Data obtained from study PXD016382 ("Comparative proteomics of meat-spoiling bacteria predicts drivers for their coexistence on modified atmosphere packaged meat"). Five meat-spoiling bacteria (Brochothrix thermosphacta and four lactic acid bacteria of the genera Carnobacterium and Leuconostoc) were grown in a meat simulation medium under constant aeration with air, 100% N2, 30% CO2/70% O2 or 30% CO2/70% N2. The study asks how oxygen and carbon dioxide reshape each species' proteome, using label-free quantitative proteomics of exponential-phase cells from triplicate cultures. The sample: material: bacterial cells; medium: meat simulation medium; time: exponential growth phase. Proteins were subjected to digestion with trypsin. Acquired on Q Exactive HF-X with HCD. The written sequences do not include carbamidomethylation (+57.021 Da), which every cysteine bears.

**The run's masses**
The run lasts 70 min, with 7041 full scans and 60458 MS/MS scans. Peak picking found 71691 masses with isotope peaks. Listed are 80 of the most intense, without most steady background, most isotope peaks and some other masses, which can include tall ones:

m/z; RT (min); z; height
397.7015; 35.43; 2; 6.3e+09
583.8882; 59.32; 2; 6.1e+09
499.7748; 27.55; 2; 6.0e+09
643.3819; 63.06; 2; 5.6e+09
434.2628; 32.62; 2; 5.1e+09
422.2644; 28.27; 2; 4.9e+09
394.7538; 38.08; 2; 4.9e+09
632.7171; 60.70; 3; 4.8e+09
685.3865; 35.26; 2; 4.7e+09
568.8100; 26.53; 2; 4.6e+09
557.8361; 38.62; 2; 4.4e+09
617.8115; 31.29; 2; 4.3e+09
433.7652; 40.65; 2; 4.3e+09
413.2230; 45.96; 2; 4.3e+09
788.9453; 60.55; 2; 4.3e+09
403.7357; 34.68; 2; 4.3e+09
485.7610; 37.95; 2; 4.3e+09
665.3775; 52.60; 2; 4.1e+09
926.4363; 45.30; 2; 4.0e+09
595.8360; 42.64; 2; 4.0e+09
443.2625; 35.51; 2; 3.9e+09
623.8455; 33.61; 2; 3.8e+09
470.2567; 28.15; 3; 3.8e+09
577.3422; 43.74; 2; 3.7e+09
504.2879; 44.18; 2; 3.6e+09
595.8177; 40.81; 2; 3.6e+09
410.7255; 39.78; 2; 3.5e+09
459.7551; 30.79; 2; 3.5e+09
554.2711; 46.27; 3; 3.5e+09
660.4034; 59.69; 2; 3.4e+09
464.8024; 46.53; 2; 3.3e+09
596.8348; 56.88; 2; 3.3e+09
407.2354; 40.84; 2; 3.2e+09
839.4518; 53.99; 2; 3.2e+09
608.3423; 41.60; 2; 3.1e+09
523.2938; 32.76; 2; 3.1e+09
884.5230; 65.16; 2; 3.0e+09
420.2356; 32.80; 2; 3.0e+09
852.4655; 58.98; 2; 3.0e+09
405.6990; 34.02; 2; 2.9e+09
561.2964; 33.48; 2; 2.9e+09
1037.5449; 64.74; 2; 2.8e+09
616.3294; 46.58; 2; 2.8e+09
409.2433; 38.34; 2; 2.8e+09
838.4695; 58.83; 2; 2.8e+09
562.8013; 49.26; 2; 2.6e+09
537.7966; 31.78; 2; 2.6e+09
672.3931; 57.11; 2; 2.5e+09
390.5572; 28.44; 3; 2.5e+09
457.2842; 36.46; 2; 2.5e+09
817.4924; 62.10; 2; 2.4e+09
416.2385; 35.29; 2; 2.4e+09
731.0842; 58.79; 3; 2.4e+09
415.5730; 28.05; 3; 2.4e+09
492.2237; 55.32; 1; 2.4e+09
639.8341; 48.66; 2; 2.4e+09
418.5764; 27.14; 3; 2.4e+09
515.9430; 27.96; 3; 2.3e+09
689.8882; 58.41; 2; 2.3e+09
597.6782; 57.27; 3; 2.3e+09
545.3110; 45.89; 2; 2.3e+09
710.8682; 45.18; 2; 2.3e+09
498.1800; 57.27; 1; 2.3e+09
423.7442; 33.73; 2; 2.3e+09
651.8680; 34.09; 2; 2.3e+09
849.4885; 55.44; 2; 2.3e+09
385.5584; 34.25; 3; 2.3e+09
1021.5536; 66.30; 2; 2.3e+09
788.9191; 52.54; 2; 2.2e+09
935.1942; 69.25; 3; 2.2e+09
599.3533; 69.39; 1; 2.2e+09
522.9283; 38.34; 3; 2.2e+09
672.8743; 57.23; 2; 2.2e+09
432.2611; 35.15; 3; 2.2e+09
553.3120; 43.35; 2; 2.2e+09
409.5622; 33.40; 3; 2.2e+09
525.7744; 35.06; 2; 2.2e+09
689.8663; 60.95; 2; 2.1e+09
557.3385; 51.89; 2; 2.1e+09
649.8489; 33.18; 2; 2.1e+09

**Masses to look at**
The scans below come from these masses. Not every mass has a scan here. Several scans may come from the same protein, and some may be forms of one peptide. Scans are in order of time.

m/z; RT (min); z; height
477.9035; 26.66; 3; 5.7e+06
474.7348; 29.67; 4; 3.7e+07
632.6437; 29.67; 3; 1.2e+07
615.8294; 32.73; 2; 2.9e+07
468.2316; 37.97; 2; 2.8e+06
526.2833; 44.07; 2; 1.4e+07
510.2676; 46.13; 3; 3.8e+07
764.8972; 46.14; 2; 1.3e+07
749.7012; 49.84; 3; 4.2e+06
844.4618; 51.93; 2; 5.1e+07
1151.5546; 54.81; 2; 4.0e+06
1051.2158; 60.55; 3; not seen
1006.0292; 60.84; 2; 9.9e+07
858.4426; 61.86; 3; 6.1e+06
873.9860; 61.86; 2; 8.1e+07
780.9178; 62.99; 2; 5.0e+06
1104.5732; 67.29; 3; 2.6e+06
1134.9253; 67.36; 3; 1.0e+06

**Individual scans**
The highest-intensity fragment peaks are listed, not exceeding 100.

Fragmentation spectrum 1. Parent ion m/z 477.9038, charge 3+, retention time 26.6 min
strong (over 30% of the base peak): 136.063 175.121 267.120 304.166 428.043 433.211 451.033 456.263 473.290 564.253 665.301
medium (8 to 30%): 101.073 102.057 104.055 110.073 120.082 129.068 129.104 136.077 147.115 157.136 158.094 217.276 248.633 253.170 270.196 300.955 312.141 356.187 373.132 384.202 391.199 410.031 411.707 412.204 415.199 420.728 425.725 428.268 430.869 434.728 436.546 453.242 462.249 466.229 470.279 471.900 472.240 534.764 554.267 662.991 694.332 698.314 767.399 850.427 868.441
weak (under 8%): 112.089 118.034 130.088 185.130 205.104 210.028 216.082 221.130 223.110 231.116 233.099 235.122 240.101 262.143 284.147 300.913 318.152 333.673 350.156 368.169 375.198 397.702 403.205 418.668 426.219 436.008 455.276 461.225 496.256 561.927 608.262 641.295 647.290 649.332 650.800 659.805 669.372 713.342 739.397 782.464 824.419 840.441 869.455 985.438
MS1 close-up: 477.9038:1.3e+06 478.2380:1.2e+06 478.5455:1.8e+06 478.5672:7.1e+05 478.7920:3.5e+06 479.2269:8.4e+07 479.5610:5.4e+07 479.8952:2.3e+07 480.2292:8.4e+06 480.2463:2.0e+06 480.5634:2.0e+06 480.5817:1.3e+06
Candidate: unidentified

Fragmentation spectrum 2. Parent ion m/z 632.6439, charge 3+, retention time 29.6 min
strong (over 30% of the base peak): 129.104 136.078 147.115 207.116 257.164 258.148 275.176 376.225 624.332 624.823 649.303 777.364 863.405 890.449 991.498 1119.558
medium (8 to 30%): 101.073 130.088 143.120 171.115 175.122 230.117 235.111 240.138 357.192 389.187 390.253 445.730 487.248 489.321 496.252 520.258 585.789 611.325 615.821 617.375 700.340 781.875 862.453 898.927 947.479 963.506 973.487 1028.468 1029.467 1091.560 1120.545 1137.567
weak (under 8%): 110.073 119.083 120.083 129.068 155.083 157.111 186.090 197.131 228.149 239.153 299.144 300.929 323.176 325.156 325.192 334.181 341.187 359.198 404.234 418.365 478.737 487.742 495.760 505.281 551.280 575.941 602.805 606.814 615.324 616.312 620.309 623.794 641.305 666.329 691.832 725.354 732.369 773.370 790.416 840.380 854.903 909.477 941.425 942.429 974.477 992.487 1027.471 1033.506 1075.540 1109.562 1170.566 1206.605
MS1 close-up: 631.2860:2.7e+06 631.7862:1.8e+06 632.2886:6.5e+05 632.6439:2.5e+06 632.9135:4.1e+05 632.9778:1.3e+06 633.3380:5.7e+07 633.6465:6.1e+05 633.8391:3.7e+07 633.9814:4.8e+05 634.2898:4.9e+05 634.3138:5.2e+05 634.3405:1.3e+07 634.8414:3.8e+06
Candidate: VAYYTQHNEGLDDSKR
Match confidence: 99%
Not ruled out: none close
Marked peaks: 101.07 [Q immonium], 110.07 [H immonium], 136.08 [Y immonium], 143.12 [a2], 157.11 [y1-H2O], 171.12 [b2], 175.12 [y1], 334.18 [b3], 390.25 [y3], 505.28 [y4], 575.94 [y14^3+], 585.79 [y10^2+], 620.31 [y5], 641.31 [y11-NH3^2+], 691.83 [y12-NH3^2+], 700.34 [y12^2+], 781.88 [y13^2+], 790.42 [y7], 898.93 [y15^2+], 1033.51 [y9], 1170.57 [y10]
Probably co-isolated: RAEYEQLTQK (2+, m/z 633.34): 147.12 [y1], 228.15 [b2], 275.18 [y2], 357.19 [b3], 376.23 [y3], 520.26 [b4], 617.38 [y5], 649.30 [b5], 777.36 [b6], 890.45 [b7], 909.48 [y7], 991.50 [b8], 1109.56 [y9], 1119.56 [b9]

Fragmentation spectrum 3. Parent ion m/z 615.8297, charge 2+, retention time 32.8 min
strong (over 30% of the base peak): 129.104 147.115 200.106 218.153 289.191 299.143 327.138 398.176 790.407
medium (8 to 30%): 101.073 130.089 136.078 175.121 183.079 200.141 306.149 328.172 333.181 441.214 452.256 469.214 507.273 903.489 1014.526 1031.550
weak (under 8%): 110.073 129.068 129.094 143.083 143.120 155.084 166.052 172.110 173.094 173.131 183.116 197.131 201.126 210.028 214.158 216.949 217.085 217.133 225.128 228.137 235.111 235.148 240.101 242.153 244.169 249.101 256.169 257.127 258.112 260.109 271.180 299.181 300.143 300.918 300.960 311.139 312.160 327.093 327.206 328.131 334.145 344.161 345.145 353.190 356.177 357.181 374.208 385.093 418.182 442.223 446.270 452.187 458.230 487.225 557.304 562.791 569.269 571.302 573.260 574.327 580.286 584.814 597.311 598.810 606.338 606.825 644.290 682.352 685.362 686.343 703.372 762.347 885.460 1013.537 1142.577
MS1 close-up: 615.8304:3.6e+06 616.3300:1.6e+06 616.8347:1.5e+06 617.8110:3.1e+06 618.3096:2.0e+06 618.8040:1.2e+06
Candidate: AQQLSEQIDAK
Match confidence: 99%
Not ruled out: none close
Marked peaks: 101.07 [Q immonium], 129.10 [y1-H2O], 130.09 [y1-NH3], 147.12 [y1], 172.11 [a2], 183.08 [b2-NH3], 200.11 [b2], 200.14 [y2-H2O], 201.13 [y2-NH3], 218.15 [y2], 311.14 [b3-NH3], 333.18 [y3], 345.15 [SEQ internal], 357.18 [QID internal], 446.27 [y4], 458.23 [QLSE internal], 507.27 [y9-H2O^2+], 557.30 [y5-NH3], 571.30 [y10-H2O^2+], 574.33 [y5], 606.83 [parent-H2O^2+], 685.36 [y6-H2O], 686.34 [y6-NH3], 703.37 [y6], 790.41 [y7], 903.49 [y8], 1013.54 [y9-H2O], 1014.53 [y9-NH3], 1031.55 [y9], 1142.58 [y10-NH3]

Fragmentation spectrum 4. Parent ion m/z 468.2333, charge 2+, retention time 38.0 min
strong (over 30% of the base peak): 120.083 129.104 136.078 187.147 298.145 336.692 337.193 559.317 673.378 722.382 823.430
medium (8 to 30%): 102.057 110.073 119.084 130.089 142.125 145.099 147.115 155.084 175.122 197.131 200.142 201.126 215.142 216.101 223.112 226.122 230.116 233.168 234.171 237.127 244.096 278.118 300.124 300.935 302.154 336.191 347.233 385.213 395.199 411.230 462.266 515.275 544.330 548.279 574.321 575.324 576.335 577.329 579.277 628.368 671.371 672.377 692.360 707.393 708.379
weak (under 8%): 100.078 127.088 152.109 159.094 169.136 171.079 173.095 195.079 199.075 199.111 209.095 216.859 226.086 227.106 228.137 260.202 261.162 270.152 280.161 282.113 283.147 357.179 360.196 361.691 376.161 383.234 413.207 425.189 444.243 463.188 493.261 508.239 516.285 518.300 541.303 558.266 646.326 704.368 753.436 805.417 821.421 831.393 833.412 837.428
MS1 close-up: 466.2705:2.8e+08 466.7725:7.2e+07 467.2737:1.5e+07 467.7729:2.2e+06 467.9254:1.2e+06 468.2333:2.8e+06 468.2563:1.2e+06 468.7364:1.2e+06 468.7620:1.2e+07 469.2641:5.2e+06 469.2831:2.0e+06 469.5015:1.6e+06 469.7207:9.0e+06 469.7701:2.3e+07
Candidate: NELAWM(+15.99)R
Match confidence: 90%
Not ruled out: none close
Marked peaks: 102.06 [E immonium], 159.09 [W immonium], 175.12 [y1], 216.10 [a2], 226.09 [b2-H2O], 244.10 [b2], 357.18 [b3], 444.24 [y3-CH4SO], 508.24 [y3], 515.28 [y4-CH4SO], 579.28 [y4], 628.37 [y5-CH4SO], 692.36 [y5], 821.42 [y6]

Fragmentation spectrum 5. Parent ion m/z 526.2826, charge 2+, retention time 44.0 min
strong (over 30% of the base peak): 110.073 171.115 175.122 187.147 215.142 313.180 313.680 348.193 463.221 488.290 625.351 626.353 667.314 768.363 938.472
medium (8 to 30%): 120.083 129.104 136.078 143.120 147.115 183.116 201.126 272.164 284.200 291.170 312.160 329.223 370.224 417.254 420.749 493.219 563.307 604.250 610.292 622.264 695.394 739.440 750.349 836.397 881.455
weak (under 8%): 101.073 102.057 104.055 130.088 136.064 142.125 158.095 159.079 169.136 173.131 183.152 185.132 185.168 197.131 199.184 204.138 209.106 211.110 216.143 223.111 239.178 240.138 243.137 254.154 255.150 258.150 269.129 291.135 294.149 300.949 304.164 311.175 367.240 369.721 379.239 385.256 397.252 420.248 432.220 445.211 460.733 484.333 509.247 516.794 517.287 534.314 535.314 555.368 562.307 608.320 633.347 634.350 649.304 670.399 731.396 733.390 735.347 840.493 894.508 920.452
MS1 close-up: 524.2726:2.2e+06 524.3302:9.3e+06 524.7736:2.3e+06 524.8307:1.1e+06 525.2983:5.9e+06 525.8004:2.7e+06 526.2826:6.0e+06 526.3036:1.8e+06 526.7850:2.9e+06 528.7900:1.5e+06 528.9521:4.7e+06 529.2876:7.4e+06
Candidate: IGITGFN(+0.98)GSGK
Match confidence: 99%
Not ruled out: none close
Marked peaks: 120.08 [F immonium], 129.10 [y1-H2O], 130.09 [y1-NH3], 143.12 [a2], 147.12 [y1], 171.12 [b2], 204.14 [y2], 223.11 [y5-H2O^2+], 254.15 [GIT-H2O internal], 272.16 [GIT internal], 284.20 [b3], 291.17 [y3], 348.19 [y4], 367.24 [b4-H2O], 432.22 [y9-H2O^2+], 445.21 [y5-H2O], 460.73 [y10-H2O^2+], 463.22 [y5], 610.29 [y6], 649.30 [y7-H2O], 667.31 [y7], 750.35 [y8-H2O], 768.36 [y8], 881.46 [y9], 938.47 [y10]

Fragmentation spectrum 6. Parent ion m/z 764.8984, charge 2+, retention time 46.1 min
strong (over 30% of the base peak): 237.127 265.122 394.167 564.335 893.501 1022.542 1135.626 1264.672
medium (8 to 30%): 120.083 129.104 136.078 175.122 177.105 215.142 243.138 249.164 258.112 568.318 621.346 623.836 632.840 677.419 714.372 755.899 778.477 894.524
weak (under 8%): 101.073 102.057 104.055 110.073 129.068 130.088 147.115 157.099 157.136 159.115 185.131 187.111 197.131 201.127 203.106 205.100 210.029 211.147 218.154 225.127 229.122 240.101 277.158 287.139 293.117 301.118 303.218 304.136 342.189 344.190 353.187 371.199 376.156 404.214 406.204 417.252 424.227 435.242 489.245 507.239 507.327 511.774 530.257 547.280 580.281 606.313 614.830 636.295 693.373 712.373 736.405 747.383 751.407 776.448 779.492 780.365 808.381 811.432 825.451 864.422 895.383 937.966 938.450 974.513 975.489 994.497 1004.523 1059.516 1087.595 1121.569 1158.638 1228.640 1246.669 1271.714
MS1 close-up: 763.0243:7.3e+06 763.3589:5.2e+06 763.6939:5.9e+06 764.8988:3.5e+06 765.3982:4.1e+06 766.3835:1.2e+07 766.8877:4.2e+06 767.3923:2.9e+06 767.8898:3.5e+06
Candidate: TYELEDTIGGFKR
Match confidence: 99%
Not ruled out: none close
Marked peaks: 102.06 [E immonium], 120.08 [F immonium], 136.08 [Y immonium], 175.12 [y1], 177.11 [GF-CO internal], 197.13 [TI-H2O internal], 205.10 [GF internal], 215.14 [TI internal], 225.13 [EL-H2O internal], 237.13 [a2], 243.14 [EL internal], 265.12 [b2], 293.12 [YE internal], 303.22 [y2], 376.16 [b3-H2O], 394.17 [b3], 406.20 [YEL internal], 489.25 [b4-H2O], 511.77 [y9^2+], 564.34 [y5], 568.32 [y10^2+], 623.84 [y11-H2O^2+], 632.84 [y11^2+], 636.30 [b5], 677.42 [y6], 714.37 [y12^2+], 755.90 [parent-H2O^2+], 893.50 [y8], 1004.52 [y9-H2O], 1022.54 [y9], 1135.63 [y10], 1246.67 [y11-H2O], 1264.67 [y11]

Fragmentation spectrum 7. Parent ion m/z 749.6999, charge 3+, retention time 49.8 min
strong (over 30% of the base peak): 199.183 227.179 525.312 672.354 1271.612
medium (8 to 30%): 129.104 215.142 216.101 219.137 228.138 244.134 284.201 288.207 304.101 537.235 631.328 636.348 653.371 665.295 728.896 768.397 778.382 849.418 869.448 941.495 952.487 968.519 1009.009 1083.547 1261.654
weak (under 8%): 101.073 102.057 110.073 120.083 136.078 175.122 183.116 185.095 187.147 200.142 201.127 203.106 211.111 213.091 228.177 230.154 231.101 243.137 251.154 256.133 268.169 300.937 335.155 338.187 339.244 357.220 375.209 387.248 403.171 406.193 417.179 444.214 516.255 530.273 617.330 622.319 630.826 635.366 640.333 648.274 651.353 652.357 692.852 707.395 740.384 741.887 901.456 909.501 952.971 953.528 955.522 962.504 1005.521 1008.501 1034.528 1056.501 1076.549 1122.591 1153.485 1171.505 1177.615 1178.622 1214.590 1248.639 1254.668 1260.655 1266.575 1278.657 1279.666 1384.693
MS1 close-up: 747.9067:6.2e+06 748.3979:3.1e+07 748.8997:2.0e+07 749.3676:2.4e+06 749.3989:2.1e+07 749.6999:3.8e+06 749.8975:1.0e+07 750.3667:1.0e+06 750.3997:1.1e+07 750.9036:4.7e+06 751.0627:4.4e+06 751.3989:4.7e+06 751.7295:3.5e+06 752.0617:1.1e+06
Candidate: ETSQEATSHAEILAIQMACR isolated at M+1
Match confidence: 90%
Not ruled out: none close
Marked peaks: 101.07 [Q immonium], 102.06 [a1], 110.07 [H immonium], 175.12 [y1], 203.11 [a2], 213.09 [b2-H2O], 231.10 [b2], 335.16 [y2], 406.19 [y3], 537.24 [y4], 648.27 [y5-NH3], 665.30 [y5], 778.38 [y6], 849.42 [y7], 962.50 [y8], 1008.50 [y18^2+], 1009.01 [y18^2+ 13C], 1153.49 [b11-H2O], 1171.51 [b11], 1266.58 [b12-H2O]

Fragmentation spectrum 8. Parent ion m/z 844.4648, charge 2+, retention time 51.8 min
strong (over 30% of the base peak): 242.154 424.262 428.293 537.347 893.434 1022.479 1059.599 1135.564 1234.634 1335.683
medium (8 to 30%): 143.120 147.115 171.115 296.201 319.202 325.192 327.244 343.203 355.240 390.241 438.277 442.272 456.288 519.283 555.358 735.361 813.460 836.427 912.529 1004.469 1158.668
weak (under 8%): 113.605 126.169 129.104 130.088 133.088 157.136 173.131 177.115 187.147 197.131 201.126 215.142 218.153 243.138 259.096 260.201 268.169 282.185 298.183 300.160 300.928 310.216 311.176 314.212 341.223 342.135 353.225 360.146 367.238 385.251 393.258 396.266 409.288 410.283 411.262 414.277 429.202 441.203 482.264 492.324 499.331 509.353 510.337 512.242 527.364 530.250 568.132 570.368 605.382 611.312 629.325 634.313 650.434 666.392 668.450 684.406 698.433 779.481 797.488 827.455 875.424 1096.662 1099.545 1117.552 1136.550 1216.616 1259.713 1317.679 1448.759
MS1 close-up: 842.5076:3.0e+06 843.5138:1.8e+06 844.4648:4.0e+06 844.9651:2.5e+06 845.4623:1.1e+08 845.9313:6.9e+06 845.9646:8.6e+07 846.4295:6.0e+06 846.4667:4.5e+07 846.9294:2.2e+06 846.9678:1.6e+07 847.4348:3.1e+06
Candidate: GIEETVFVDQAAPAIK
Match confidence: 99%
Not ruled out: none close
Marked peaks: 129.10 [y1-H2O], 130.09 [y1-NH3], 143.12 [a2], 147.12 [y1], 171.12 [b2], 260.20 [y2], 300.16 [b3], 314.21 [y3-NH3], 410.28 [y4-H2O], 411.26 [y4-NH3], 428.29 [y4], 429.20 [b4], 499.33 [y5], 512.24 [b5-H2O], 530.25 [b5], 570.37 [y6], 611.31 [b6-H2O], 629.33 [b6], 698.43 [y7], 813.46 [y8], 912.53 [y9], 1059.60 [y10], 1158.67 [y11], 1259.71 [y12]

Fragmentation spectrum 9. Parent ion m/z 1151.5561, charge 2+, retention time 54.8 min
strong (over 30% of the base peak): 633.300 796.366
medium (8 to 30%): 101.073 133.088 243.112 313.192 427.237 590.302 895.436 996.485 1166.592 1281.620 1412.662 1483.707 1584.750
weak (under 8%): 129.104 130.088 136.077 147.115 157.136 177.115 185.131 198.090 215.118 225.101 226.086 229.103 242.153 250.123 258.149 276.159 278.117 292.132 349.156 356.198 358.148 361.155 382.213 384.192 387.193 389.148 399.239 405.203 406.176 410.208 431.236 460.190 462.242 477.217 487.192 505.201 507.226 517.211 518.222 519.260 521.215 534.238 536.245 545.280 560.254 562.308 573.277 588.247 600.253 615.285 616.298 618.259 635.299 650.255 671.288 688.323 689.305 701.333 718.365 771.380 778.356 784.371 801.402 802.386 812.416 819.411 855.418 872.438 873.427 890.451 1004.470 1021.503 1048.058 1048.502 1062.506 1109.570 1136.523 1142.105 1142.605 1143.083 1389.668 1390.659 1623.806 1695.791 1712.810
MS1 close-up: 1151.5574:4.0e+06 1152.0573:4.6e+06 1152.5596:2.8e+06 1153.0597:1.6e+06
Candidate: ALQNYQTAMDGLTVYPMEEK
Match confidence: 99%
Not ruled out: none close
Marked peaks: 101.07 [Q immonium], 129.10 [y1-H2O], 130.09 [y1-NH3], 136.08 [Y immonium], 147.12 [y1], 157.14 [a2], 185.13 [b2], 215.12 [QN-CO internal], 229.10 [PM internal], 242.15 [LQ internal], 243.11 [QN internal], 250.12 [NY-CO internal], 258.15 [y2-H2O], 276.16 [y2], 278.12 [NY internal], 292.13 [YQ internal], 313.19 [b3], 356.20 [LQN internal], 358.15 [PME internal], 387.19 [y3-H2O], 399.24 [a4], 405.20 [y3], 406.18 [QNY internal], 410.21 [b4-NH3], 427.24 [b4], 487.19 [PMEE internal], 507.23 [NYQT internal], 519.26 [LQNY internal], 521.22 [YPME internal], 534.24 [QNYQ internal], 536.25 [y4], 562.31 [a5], 573.28 [b5-NH3], 590.30 [b5], 615.29 [y5-H2O], 633.30 [y5], 701.33 [b6-NH3], 718.37 [b6], 778.36 [y6-H2O], 784.37 [y14-NH3^2+], 796.37 [y6], 801.40 [b7-H2O], 802.39 [b7-NH3], 819.41 [b7], 872.44 [b8-H2O], 873.43 [b8-NH3], 890.45 [b8], 895.44 [y7], 996.49 [y8], 1004.47 [b9-NH3], 1109.57 [y9], 1136.52 [b10], 1166.59 [y10], 1281.62 [y11], 1389.67 [b13-H2O], 1390.66 [b13-NH3], 1412.66 [y12], 1483.71 [y13], 1584.75 [y14], 1695.79 [y15-NH3], 1712.81 [y15]

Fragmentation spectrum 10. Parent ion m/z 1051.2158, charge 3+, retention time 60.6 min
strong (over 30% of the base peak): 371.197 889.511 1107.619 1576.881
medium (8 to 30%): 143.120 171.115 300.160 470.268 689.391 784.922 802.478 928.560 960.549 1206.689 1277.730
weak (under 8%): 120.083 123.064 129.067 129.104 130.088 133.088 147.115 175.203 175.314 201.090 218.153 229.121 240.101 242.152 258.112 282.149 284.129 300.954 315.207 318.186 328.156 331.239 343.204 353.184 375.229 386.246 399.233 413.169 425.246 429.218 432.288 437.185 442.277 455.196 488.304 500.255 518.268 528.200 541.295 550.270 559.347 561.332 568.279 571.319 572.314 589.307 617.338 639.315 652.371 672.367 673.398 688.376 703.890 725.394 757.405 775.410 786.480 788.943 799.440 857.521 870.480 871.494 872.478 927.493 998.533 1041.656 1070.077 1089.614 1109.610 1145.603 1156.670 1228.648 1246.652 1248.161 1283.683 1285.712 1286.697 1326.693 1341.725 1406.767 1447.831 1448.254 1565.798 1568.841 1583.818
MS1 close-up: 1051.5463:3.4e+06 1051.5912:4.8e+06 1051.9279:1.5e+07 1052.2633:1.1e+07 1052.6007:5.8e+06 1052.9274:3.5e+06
Candidate: EQGGTIAGEGIKVDLDPGEEDIAAINALVEK
Match confidence: 90%
Not ruled out: none close
Marked peaks: 129.10 [y1-H2O], 130.09 [y1-NH3], 147.12 [y1], 240.10 [b2-H2O], 258.11 [b2], 375.23 [y3], 455.20 [b5-H2O], 559.35 [y5], 568.28 [b6-H2O], 639.32 [b7-H2O], 673.40 [y6], 784.92 [y15^2+], 786.48 [y7], 857.52 [y8], 928.56 [y9], 1070.08 [y20^2+], 1156.67 [y11], 1248.16 [y24^2+], 1283.68 [y25^2+], 1285.71 [y12], 1565.80 [b16-H2O], 1568.84 [y15], 1583.82 [b16]

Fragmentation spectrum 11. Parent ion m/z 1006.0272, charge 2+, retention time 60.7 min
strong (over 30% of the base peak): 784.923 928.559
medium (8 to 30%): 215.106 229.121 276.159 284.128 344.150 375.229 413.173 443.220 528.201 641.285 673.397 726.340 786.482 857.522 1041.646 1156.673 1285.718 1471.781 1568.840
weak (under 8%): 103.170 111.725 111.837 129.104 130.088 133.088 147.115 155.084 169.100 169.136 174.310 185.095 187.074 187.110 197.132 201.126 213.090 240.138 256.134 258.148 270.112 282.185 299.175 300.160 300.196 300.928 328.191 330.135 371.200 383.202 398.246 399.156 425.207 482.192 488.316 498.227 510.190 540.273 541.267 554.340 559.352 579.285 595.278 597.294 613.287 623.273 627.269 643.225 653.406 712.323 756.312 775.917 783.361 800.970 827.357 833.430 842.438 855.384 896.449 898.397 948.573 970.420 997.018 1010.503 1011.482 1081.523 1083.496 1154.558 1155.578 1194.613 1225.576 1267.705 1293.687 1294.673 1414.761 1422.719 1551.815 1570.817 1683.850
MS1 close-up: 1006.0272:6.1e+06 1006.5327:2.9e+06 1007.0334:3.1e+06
Compared with scan 10, this peptide measures about 1140.59 Da lighter. Recurring here: that scan's y6, y7, y8, y9, y11, y12, y15 and y15^2+.
Candidate: VDLDPGEEDIAAINALVEK
Match confidence: 99%
Not ruled out: none close
Marked peaks: 129.10 [y1-H2O], 130.09 [y1-NH3], 147.12 [y1], 155.08 [PG internal], 185.10 [DP-CO internal], 187.07 [GE internal], 187.11 [a2], 201.13 [DL-CO internal], 213.09 [DP internal], 215.11 [b2], 229.12 [DL internal], 258.15 [y2-H2O], 270.11 [DPG internal], 276.16 [y2], 284.13 [PGE internal], 299.18 [AIN internal], 300.16 [DIA internal], 300.20 [a3], 328.19 [b3], 344.15 [DLD internal], 371.20 [DIAA internal], 375.23 [y3], 398.25 [NALV internal], 399.16 [DPGE internal], 413.17 [PGEE internal], 425.21 [b4-H2O], 443.22 [b4], 488.32 [y4], 528.20 [PGEED internal], 540.27 [b5], 559.35 [y5], 579.29 [b6-H2O], 597.29 [b6], 641.29 [PGEEDI internal], 673.40 [y6], 726.34 [b7], 775.92 [y15-H2O^2+], 784.92 [y15^2+], 786.48 [y7], 833.43 [y16-H2O^2+], 842.44 [y16^2+], 855.38 [b8], 857.52 [y8], 928.56 [y9], 970.42 [b9], 997.02 [parent-H2O^2+], 1041.65 [y10], 1083.50 [b10], 1156.67 [y11], 1225.58 [b12], 1267.71 [y12-H2O], 1285.72 [y12], 1414.76 [y13], 1471.78 [y14], 1551.82 [y15-NH3], 1568.84 [y15]

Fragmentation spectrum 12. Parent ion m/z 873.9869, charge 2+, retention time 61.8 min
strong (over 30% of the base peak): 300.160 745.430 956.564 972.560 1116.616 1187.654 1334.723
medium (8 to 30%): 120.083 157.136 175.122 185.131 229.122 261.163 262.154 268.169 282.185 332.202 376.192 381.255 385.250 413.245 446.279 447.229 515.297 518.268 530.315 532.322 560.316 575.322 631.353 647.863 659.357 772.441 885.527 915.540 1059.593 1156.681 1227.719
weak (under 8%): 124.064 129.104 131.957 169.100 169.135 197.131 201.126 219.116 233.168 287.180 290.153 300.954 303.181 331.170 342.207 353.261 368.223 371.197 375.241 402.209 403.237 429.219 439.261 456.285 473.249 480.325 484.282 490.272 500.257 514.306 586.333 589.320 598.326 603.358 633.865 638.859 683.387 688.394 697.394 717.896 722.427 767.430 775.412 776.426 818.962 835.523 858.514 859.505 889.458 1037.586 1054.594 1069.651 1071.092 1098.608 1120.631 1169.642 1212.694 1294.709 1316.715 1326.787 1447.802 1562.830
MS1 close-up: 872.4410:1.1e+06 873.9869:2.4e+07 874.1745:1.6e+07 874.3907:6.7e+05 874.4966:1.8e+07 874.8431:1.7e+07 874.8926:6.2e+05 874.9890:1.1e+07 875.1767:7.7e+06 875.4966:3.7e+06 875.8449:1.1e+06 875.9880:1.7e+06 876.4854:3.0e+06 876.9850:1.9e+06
Candidate: ALDLFAGSGGLGIEALSR
Match confidence: 99%
Not ruled out: none close
Marked peaks: 120.08 [F immonium], 157.14 [a2], 175.12 [y1], 185.13 [b2], 201.13 [LS internal], 219.12 [FA internal], 229.12 [LD internal], 233.17 [LF-CO internal], 261.16 [LF internal], 262.15 [y2], 300.16 [b3], 332.20 [LFA internal], 342.21 [LDL internal], 371.20 [GIEA internal], 375.24 [y3], 376.19 [DLF internal], 385.25 [a4], 413.25 [b4], 446.28 [y4], 447.23 [DLFA internal], 532.32 [a5], 560.32 [b5], 575.32 [y5], 603.36 [a6], 631.35 [b6], 659.36 [y14-NH3^2+], 745.43 [y7], 775.41 [b8], 858.51 [y8], 889.46 [b10], 915.54 [y9], 972.56 [y10], 1059.59 [y11], 1098.61 [y12-H2O], 1116.62 [y12], 1169.64 [y13-H2O], 1187.65 [y13], 1316.72 [y14-H2O], 1334.72 [y14], 1447.80 [y15], 1562.83 [y16]

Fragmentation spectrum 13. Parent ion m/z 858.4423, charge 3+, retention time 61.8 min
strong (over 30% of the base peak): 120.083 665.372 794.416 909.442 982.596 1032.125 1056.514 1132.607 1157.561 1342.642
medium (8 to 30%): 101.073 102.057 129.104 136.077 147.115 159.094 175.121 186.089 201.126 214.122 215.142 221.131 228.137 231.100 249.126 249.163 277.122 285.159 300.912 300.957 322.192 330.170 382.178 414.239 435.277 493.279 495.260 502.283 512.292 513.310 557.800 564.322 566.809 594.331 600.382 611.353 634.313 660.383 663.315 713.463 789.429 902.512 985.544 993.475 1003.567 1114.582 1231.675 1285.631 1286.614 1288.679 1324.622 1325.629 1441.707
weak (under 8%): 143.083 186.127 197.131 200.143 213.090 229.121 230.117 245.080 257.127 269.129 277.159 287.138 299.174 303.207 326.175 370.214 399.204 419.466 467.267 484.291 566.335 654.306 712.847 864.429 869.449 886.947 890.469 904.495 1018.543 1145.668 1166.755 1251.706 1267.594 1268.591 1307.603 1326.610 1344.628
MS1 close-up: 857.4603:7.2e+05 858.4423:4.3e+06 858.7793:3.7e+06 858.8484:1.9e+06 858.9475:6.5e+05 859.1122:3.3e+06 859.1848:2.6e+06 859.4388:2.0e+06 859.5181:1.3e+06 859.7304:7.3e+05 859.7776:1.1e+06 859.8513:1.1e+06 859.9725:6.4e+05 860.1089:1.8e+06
Candidate: LGKDVFELTEVGQTFDETELFR
Match confidence: 99%
Not ruled out: none close
Marked peaks: 101.07 [Q immonium], 102.06 [E immonium], 120.08 [F immonium], 175.12 [y1], 186.09 [GQ internal], 186.13 [GK internal], 197.13 [LT-H2O internal], 201.13 [EV-CO internal], 213.09 [TE-H2O internal], 215.14 [LT internal], 221.13 [TF-CO internal], 229.12 [EV internal], 230.12 [QT internal], 231.10 [TE internal], 245.08 [DE internal], 249.13 [TF internal], 269.13 [GQT-H2O internal], 277.12 [FE internal], 285.16 [VGQ internal], 287.14 [GQT internal], 322.19 [y2], 330.17 [TEV internal], 414.24 [b4], 435.28 [y3], 493.28 [b9-H2O^2+], 502.28 [b9^2+], 513.31 [b5], 557.80 [b10-H2O^2+], 564.32 [y4], 566.81 [b10^2+], 634.31 [y10-H2O^2+], 660.38 [b6], 663.32 [y11-NH3^2+], 665.37 [y5], 712.85 [y12-NH3^2+], 789.43 [b7], 794.42 [y6], 902.51 [b8], 909.44 [y7], 985.54 [b9-H2O], 1003.57 [b9], 1056.51 [y8], 1114.58 [b10-H2O], 1132.61 [b10], 1157.56 [y9], 1231.68 [b11], 1268.59 [y10-NH3], 1285.63 [y10], 1324.62 [y11-H2O], 1325.63 [y11-NH3], 1342.64 [y11], 1441.71 [y12]

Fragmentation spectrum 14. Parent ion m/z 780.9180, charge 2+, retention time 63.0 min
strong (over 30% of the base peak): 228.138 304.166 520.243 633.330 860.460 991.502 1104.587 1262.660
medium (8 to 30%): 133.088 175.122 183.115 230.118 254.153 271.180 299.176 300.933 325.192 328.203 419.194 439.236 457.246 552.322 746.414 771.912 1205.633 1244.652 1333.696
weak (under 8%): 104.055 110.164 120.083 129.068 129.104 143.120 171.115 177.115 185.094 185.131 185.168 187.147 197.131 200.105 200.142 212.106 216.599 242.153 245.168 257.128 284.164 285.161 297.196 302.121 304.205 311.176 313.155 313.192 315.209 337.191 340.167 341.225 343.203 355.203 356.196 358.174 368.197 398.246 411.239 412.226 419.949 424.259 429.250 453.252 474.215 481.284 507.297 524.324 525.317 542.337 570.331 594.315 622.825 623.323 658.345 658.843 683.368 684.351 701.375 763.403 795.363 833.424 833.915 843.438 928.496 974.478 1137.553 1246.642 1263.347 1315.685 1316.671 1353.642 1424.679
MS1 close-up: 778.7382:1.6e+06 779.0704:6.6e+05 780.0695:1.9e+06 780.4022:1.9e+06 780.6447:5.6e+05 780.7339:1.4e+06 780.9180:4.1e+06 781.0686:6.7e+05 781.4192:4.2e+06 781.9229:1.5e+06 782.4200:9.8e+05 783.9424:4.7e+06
Candidate: AGVAGTLMNLLTDER
Match confidence: 99%
Not ruled out: none close
Marked peaks: 104.06 [M immonium], 129.07 [b2], 143.12 [VA-CO internal], 171.12 [VA internal], 175.12 [y1], 200.14 [a3], 212.11 [AGT-H2O internal], 228.14 [b3], 230.12 [AGT internal], 271.18 [a4], 285.16 [GVAG internal], 299.18 [b4], 304.17 [y2], 328.20 [a5], 341.23 [NLL internal], 343.20 [AGTL internal], 356.20 [b5], 419.19 [y3], 429.25 [a6], 439.24 [b6-H2O], 457.25 [b6], 520.24 [y4], 542.34 [a7], 552.32 [b7-H2O], 570.33 [b7], 594.32 [y10-H2O^2+], 622.83 [y11-H2O^2+], 623.32 [y11-NH3^2+], 633.33 [y5], 658.35 [y12-H2O^2+], 658.84 [y12-NH3^2+], 683.37 [b8-H2O], 701.38 [b8], 746.41 [y6], 771.91 [parent-H2O^2+], 843.44 [y7-NH3], 860.46 [y7], 974.48 [y8-NH3], 991.50 [y8], 1104.59 [y9], 1205.63 [y10], 1244.65 [y11-H2O], 1262.66 [y11], 1315.69 [y12-H2O], 1316.67 [y12-NH3], 1333.70 [y12]

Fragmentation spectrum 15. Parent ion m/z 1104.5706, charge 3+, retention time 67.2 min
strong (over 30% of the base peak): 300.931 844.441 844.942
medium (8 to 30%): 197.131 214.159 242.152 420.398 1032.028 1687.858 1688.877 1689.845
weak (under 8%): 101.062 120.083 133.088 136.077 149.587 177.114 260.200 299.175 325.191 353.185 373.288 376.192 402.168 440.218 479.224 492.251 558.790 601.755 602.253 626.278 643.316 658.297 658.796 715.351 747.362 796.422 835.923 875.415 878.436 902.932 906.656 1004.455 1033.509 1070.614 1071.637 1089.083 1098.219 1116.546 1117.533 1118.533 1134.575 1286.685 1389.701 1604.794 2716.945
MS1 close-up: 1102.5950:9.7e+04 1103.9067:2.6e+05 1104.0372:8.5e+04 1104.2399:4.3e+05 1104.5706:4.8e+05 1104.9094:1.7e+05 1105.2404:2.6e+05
Candidate: QLGASGESYQLIFLDPPYNFHEMDALLIK isolated at M+2
Match confidence: 90%
Not ruled out: none close
Marked peaks: 120.08 [F immonium], 136.08 [Y immonium], 214.16 [a2], 242.15 [b2], 260.20 [y2], 299.18 [b3], 353.19 [b4-NH3], 373.29 [y3], 376.19 [FLD internal], 440.22 [b5-NH3], 492.25 [SYQL internal], 626.28 [b7-NH3], 643.32 [b7], 835.92 [y14-NH3^2+], 844.44 [y14^2+], 844.94 [y14^2+ 13C], 875.42 [b9-H2O], 1004.46 [b10-NH3], 1032.03 [y17^2+], 1098.22 [parent-NH3^3+], 1116.55 [b11-H2O], 1117.53 [b11-NH3], 1118.53 [b11-NH3 13C], 1134.58 [b11], 1389.70 [y23-H2O^2+], 1604.79 [b15-H2O], 1687.86 [y14]

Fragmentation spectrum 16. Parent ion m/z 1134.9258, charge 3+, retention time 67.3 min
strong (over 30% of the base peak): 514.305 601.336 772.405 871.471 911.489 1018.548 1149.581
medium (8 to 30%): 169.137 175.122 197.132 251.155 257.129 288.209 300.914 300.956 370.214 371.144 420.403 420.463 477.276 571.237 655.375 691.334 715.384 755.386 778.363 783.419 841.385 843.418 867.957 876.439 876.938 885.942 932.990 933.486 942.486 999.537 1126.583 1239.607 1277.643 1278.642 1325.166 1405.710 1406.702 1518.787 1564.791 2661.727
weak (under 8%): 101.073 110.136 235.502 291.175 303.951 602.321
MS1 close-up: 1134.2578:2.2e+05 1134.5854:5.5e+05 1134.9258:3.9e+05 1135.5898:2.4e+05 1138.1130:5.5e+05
Candidate: IHYLQQQPVMDDSLTIIQQMFVGNSPELR isolated at M+2
Match confidence: 99%
Not ruled out: none close
Marked peaks: 101.07 [Q immonium], 169.14 [PV-CO internal], 175.12 [y1], 197.13 [PV internal], 251.16 [b2], 257.13 [QQ internal], 288.21 [y2], 370.21 [LQQ internal], 514.31 [y4], 601.34 [y5], 655.38 [b5], 715.38 [y6], 755.39 [y7-NH3], 772.41 [y7], 778.36 [b13^2+], 783.42 [b6], 871.47 [y8], 876.44 [b15-H2O^2+], 876.94 [b15-NH3^2+], 911.49 [b7], 932.99 [b16-H2O^2+], 933.49 [b16-NH3^2+], 1018.55 [y9], 1126.58 [b19^2+], 1149.58 [y10], 1277.64 [y11], 1278.64 [y11 13C], 1405.71 [y12], 1406.70 [y12 13C], 1518.79 [y13]

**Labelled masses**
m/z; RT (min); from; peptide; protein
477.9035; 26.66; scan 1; unknown; -
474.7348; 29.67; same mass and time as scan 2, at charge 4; VAYYTQHNEGLDDSKR; ABC transporter ATP-binding protein (A0A1D2LAS6)
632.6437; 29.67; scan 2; VAYYTQHNEGLDDSKR; ABC transporter ATP-binding protein (A0A1D2LAS6)
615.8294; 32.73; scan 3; AQQLSEQIDAK; ABC transporter ATP-binding protein (A0A1D2LAS6)
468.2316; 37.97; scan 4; NELAWM(+15.99)R; ABC transporter ATP-binding protein (A0A1D2LAS6)
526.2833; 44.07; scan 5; IGITGFN(+0.98)GSGK; ABC transporter ATP-binding protein (A0A1D2LAS6)
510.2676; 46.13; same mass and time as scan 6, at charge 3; TYELEDTIGGFKR; rsmD
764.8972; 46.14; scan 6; TYELEDTIGGFKR; rsmD
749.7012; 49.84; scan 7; ETSQEATSHAEILAIQMACR isolated at M+1; tadA
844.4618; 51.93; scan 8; GIEETVFVDQAAPAIK; rsmD
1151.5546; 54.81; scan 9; ALQNYQTAMDGLTVYPMEEK; ABC transporter ATP-binding protein (A0A1D2LAS6)
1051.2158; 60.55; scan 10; EQGGTIAGEGIKVDLDPGEEDIAAINALVEK; ykuP
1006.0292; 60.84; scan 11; VDLDPGEEDIAAINALVEK; ykuP
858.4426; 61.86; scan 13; LGKDVFELTEVGQTFDETELFR; ABC transporter ATP-binding protein (A0A1D2LAS6)
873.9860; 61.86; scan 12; ALDLFAGSGGLGIEALSR; rsmD
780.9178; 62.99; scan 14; AGVAGTLMNLLTDER; tadA
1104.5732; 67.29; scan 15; QLGASGESYQLIFLDPPYNFHEMDALLIK isolated at M+2; rsmD
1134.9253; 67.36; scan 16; IHYLQQQPVMDDSLTIIQQMFVGNSPELR isolated at M+2; ABC transporter ATP-binding protein (A0A1D2LAS6)

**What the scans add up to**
- Scans 2, 3, 4, 5, 9, 13 and 16: 7 peptides of ABC transporter ATP-binding protein (BTBSAS_140015, A0A1D2LAS6). These scans cover residues 68-116, 267-273, 315-336, 348-358, 384-399 and 602-612 of its 632 residues.
- Scans 6, 8, 12 and 15: 4 peptides of 16S rRNA (Guanine(966)-N(2))-methyltransferase RsmD (rsmD, A0A1D2KPV4). These scans cover residues 45-78, 106-134 and 154-166 of its 184 residues.
- Scans 7 and 14: 2 peptides of tRNA-specific adenosine deaminase (tadA, A0A1D2KF45). These scans cover residues 45-64 and 107-121 of its 166 residues.
- Scans 10 and 11: 2 peptides of Flavodoxin (ykuP, A0A1D2K8N1). These scans cover residues 111-141 of its 148 residues.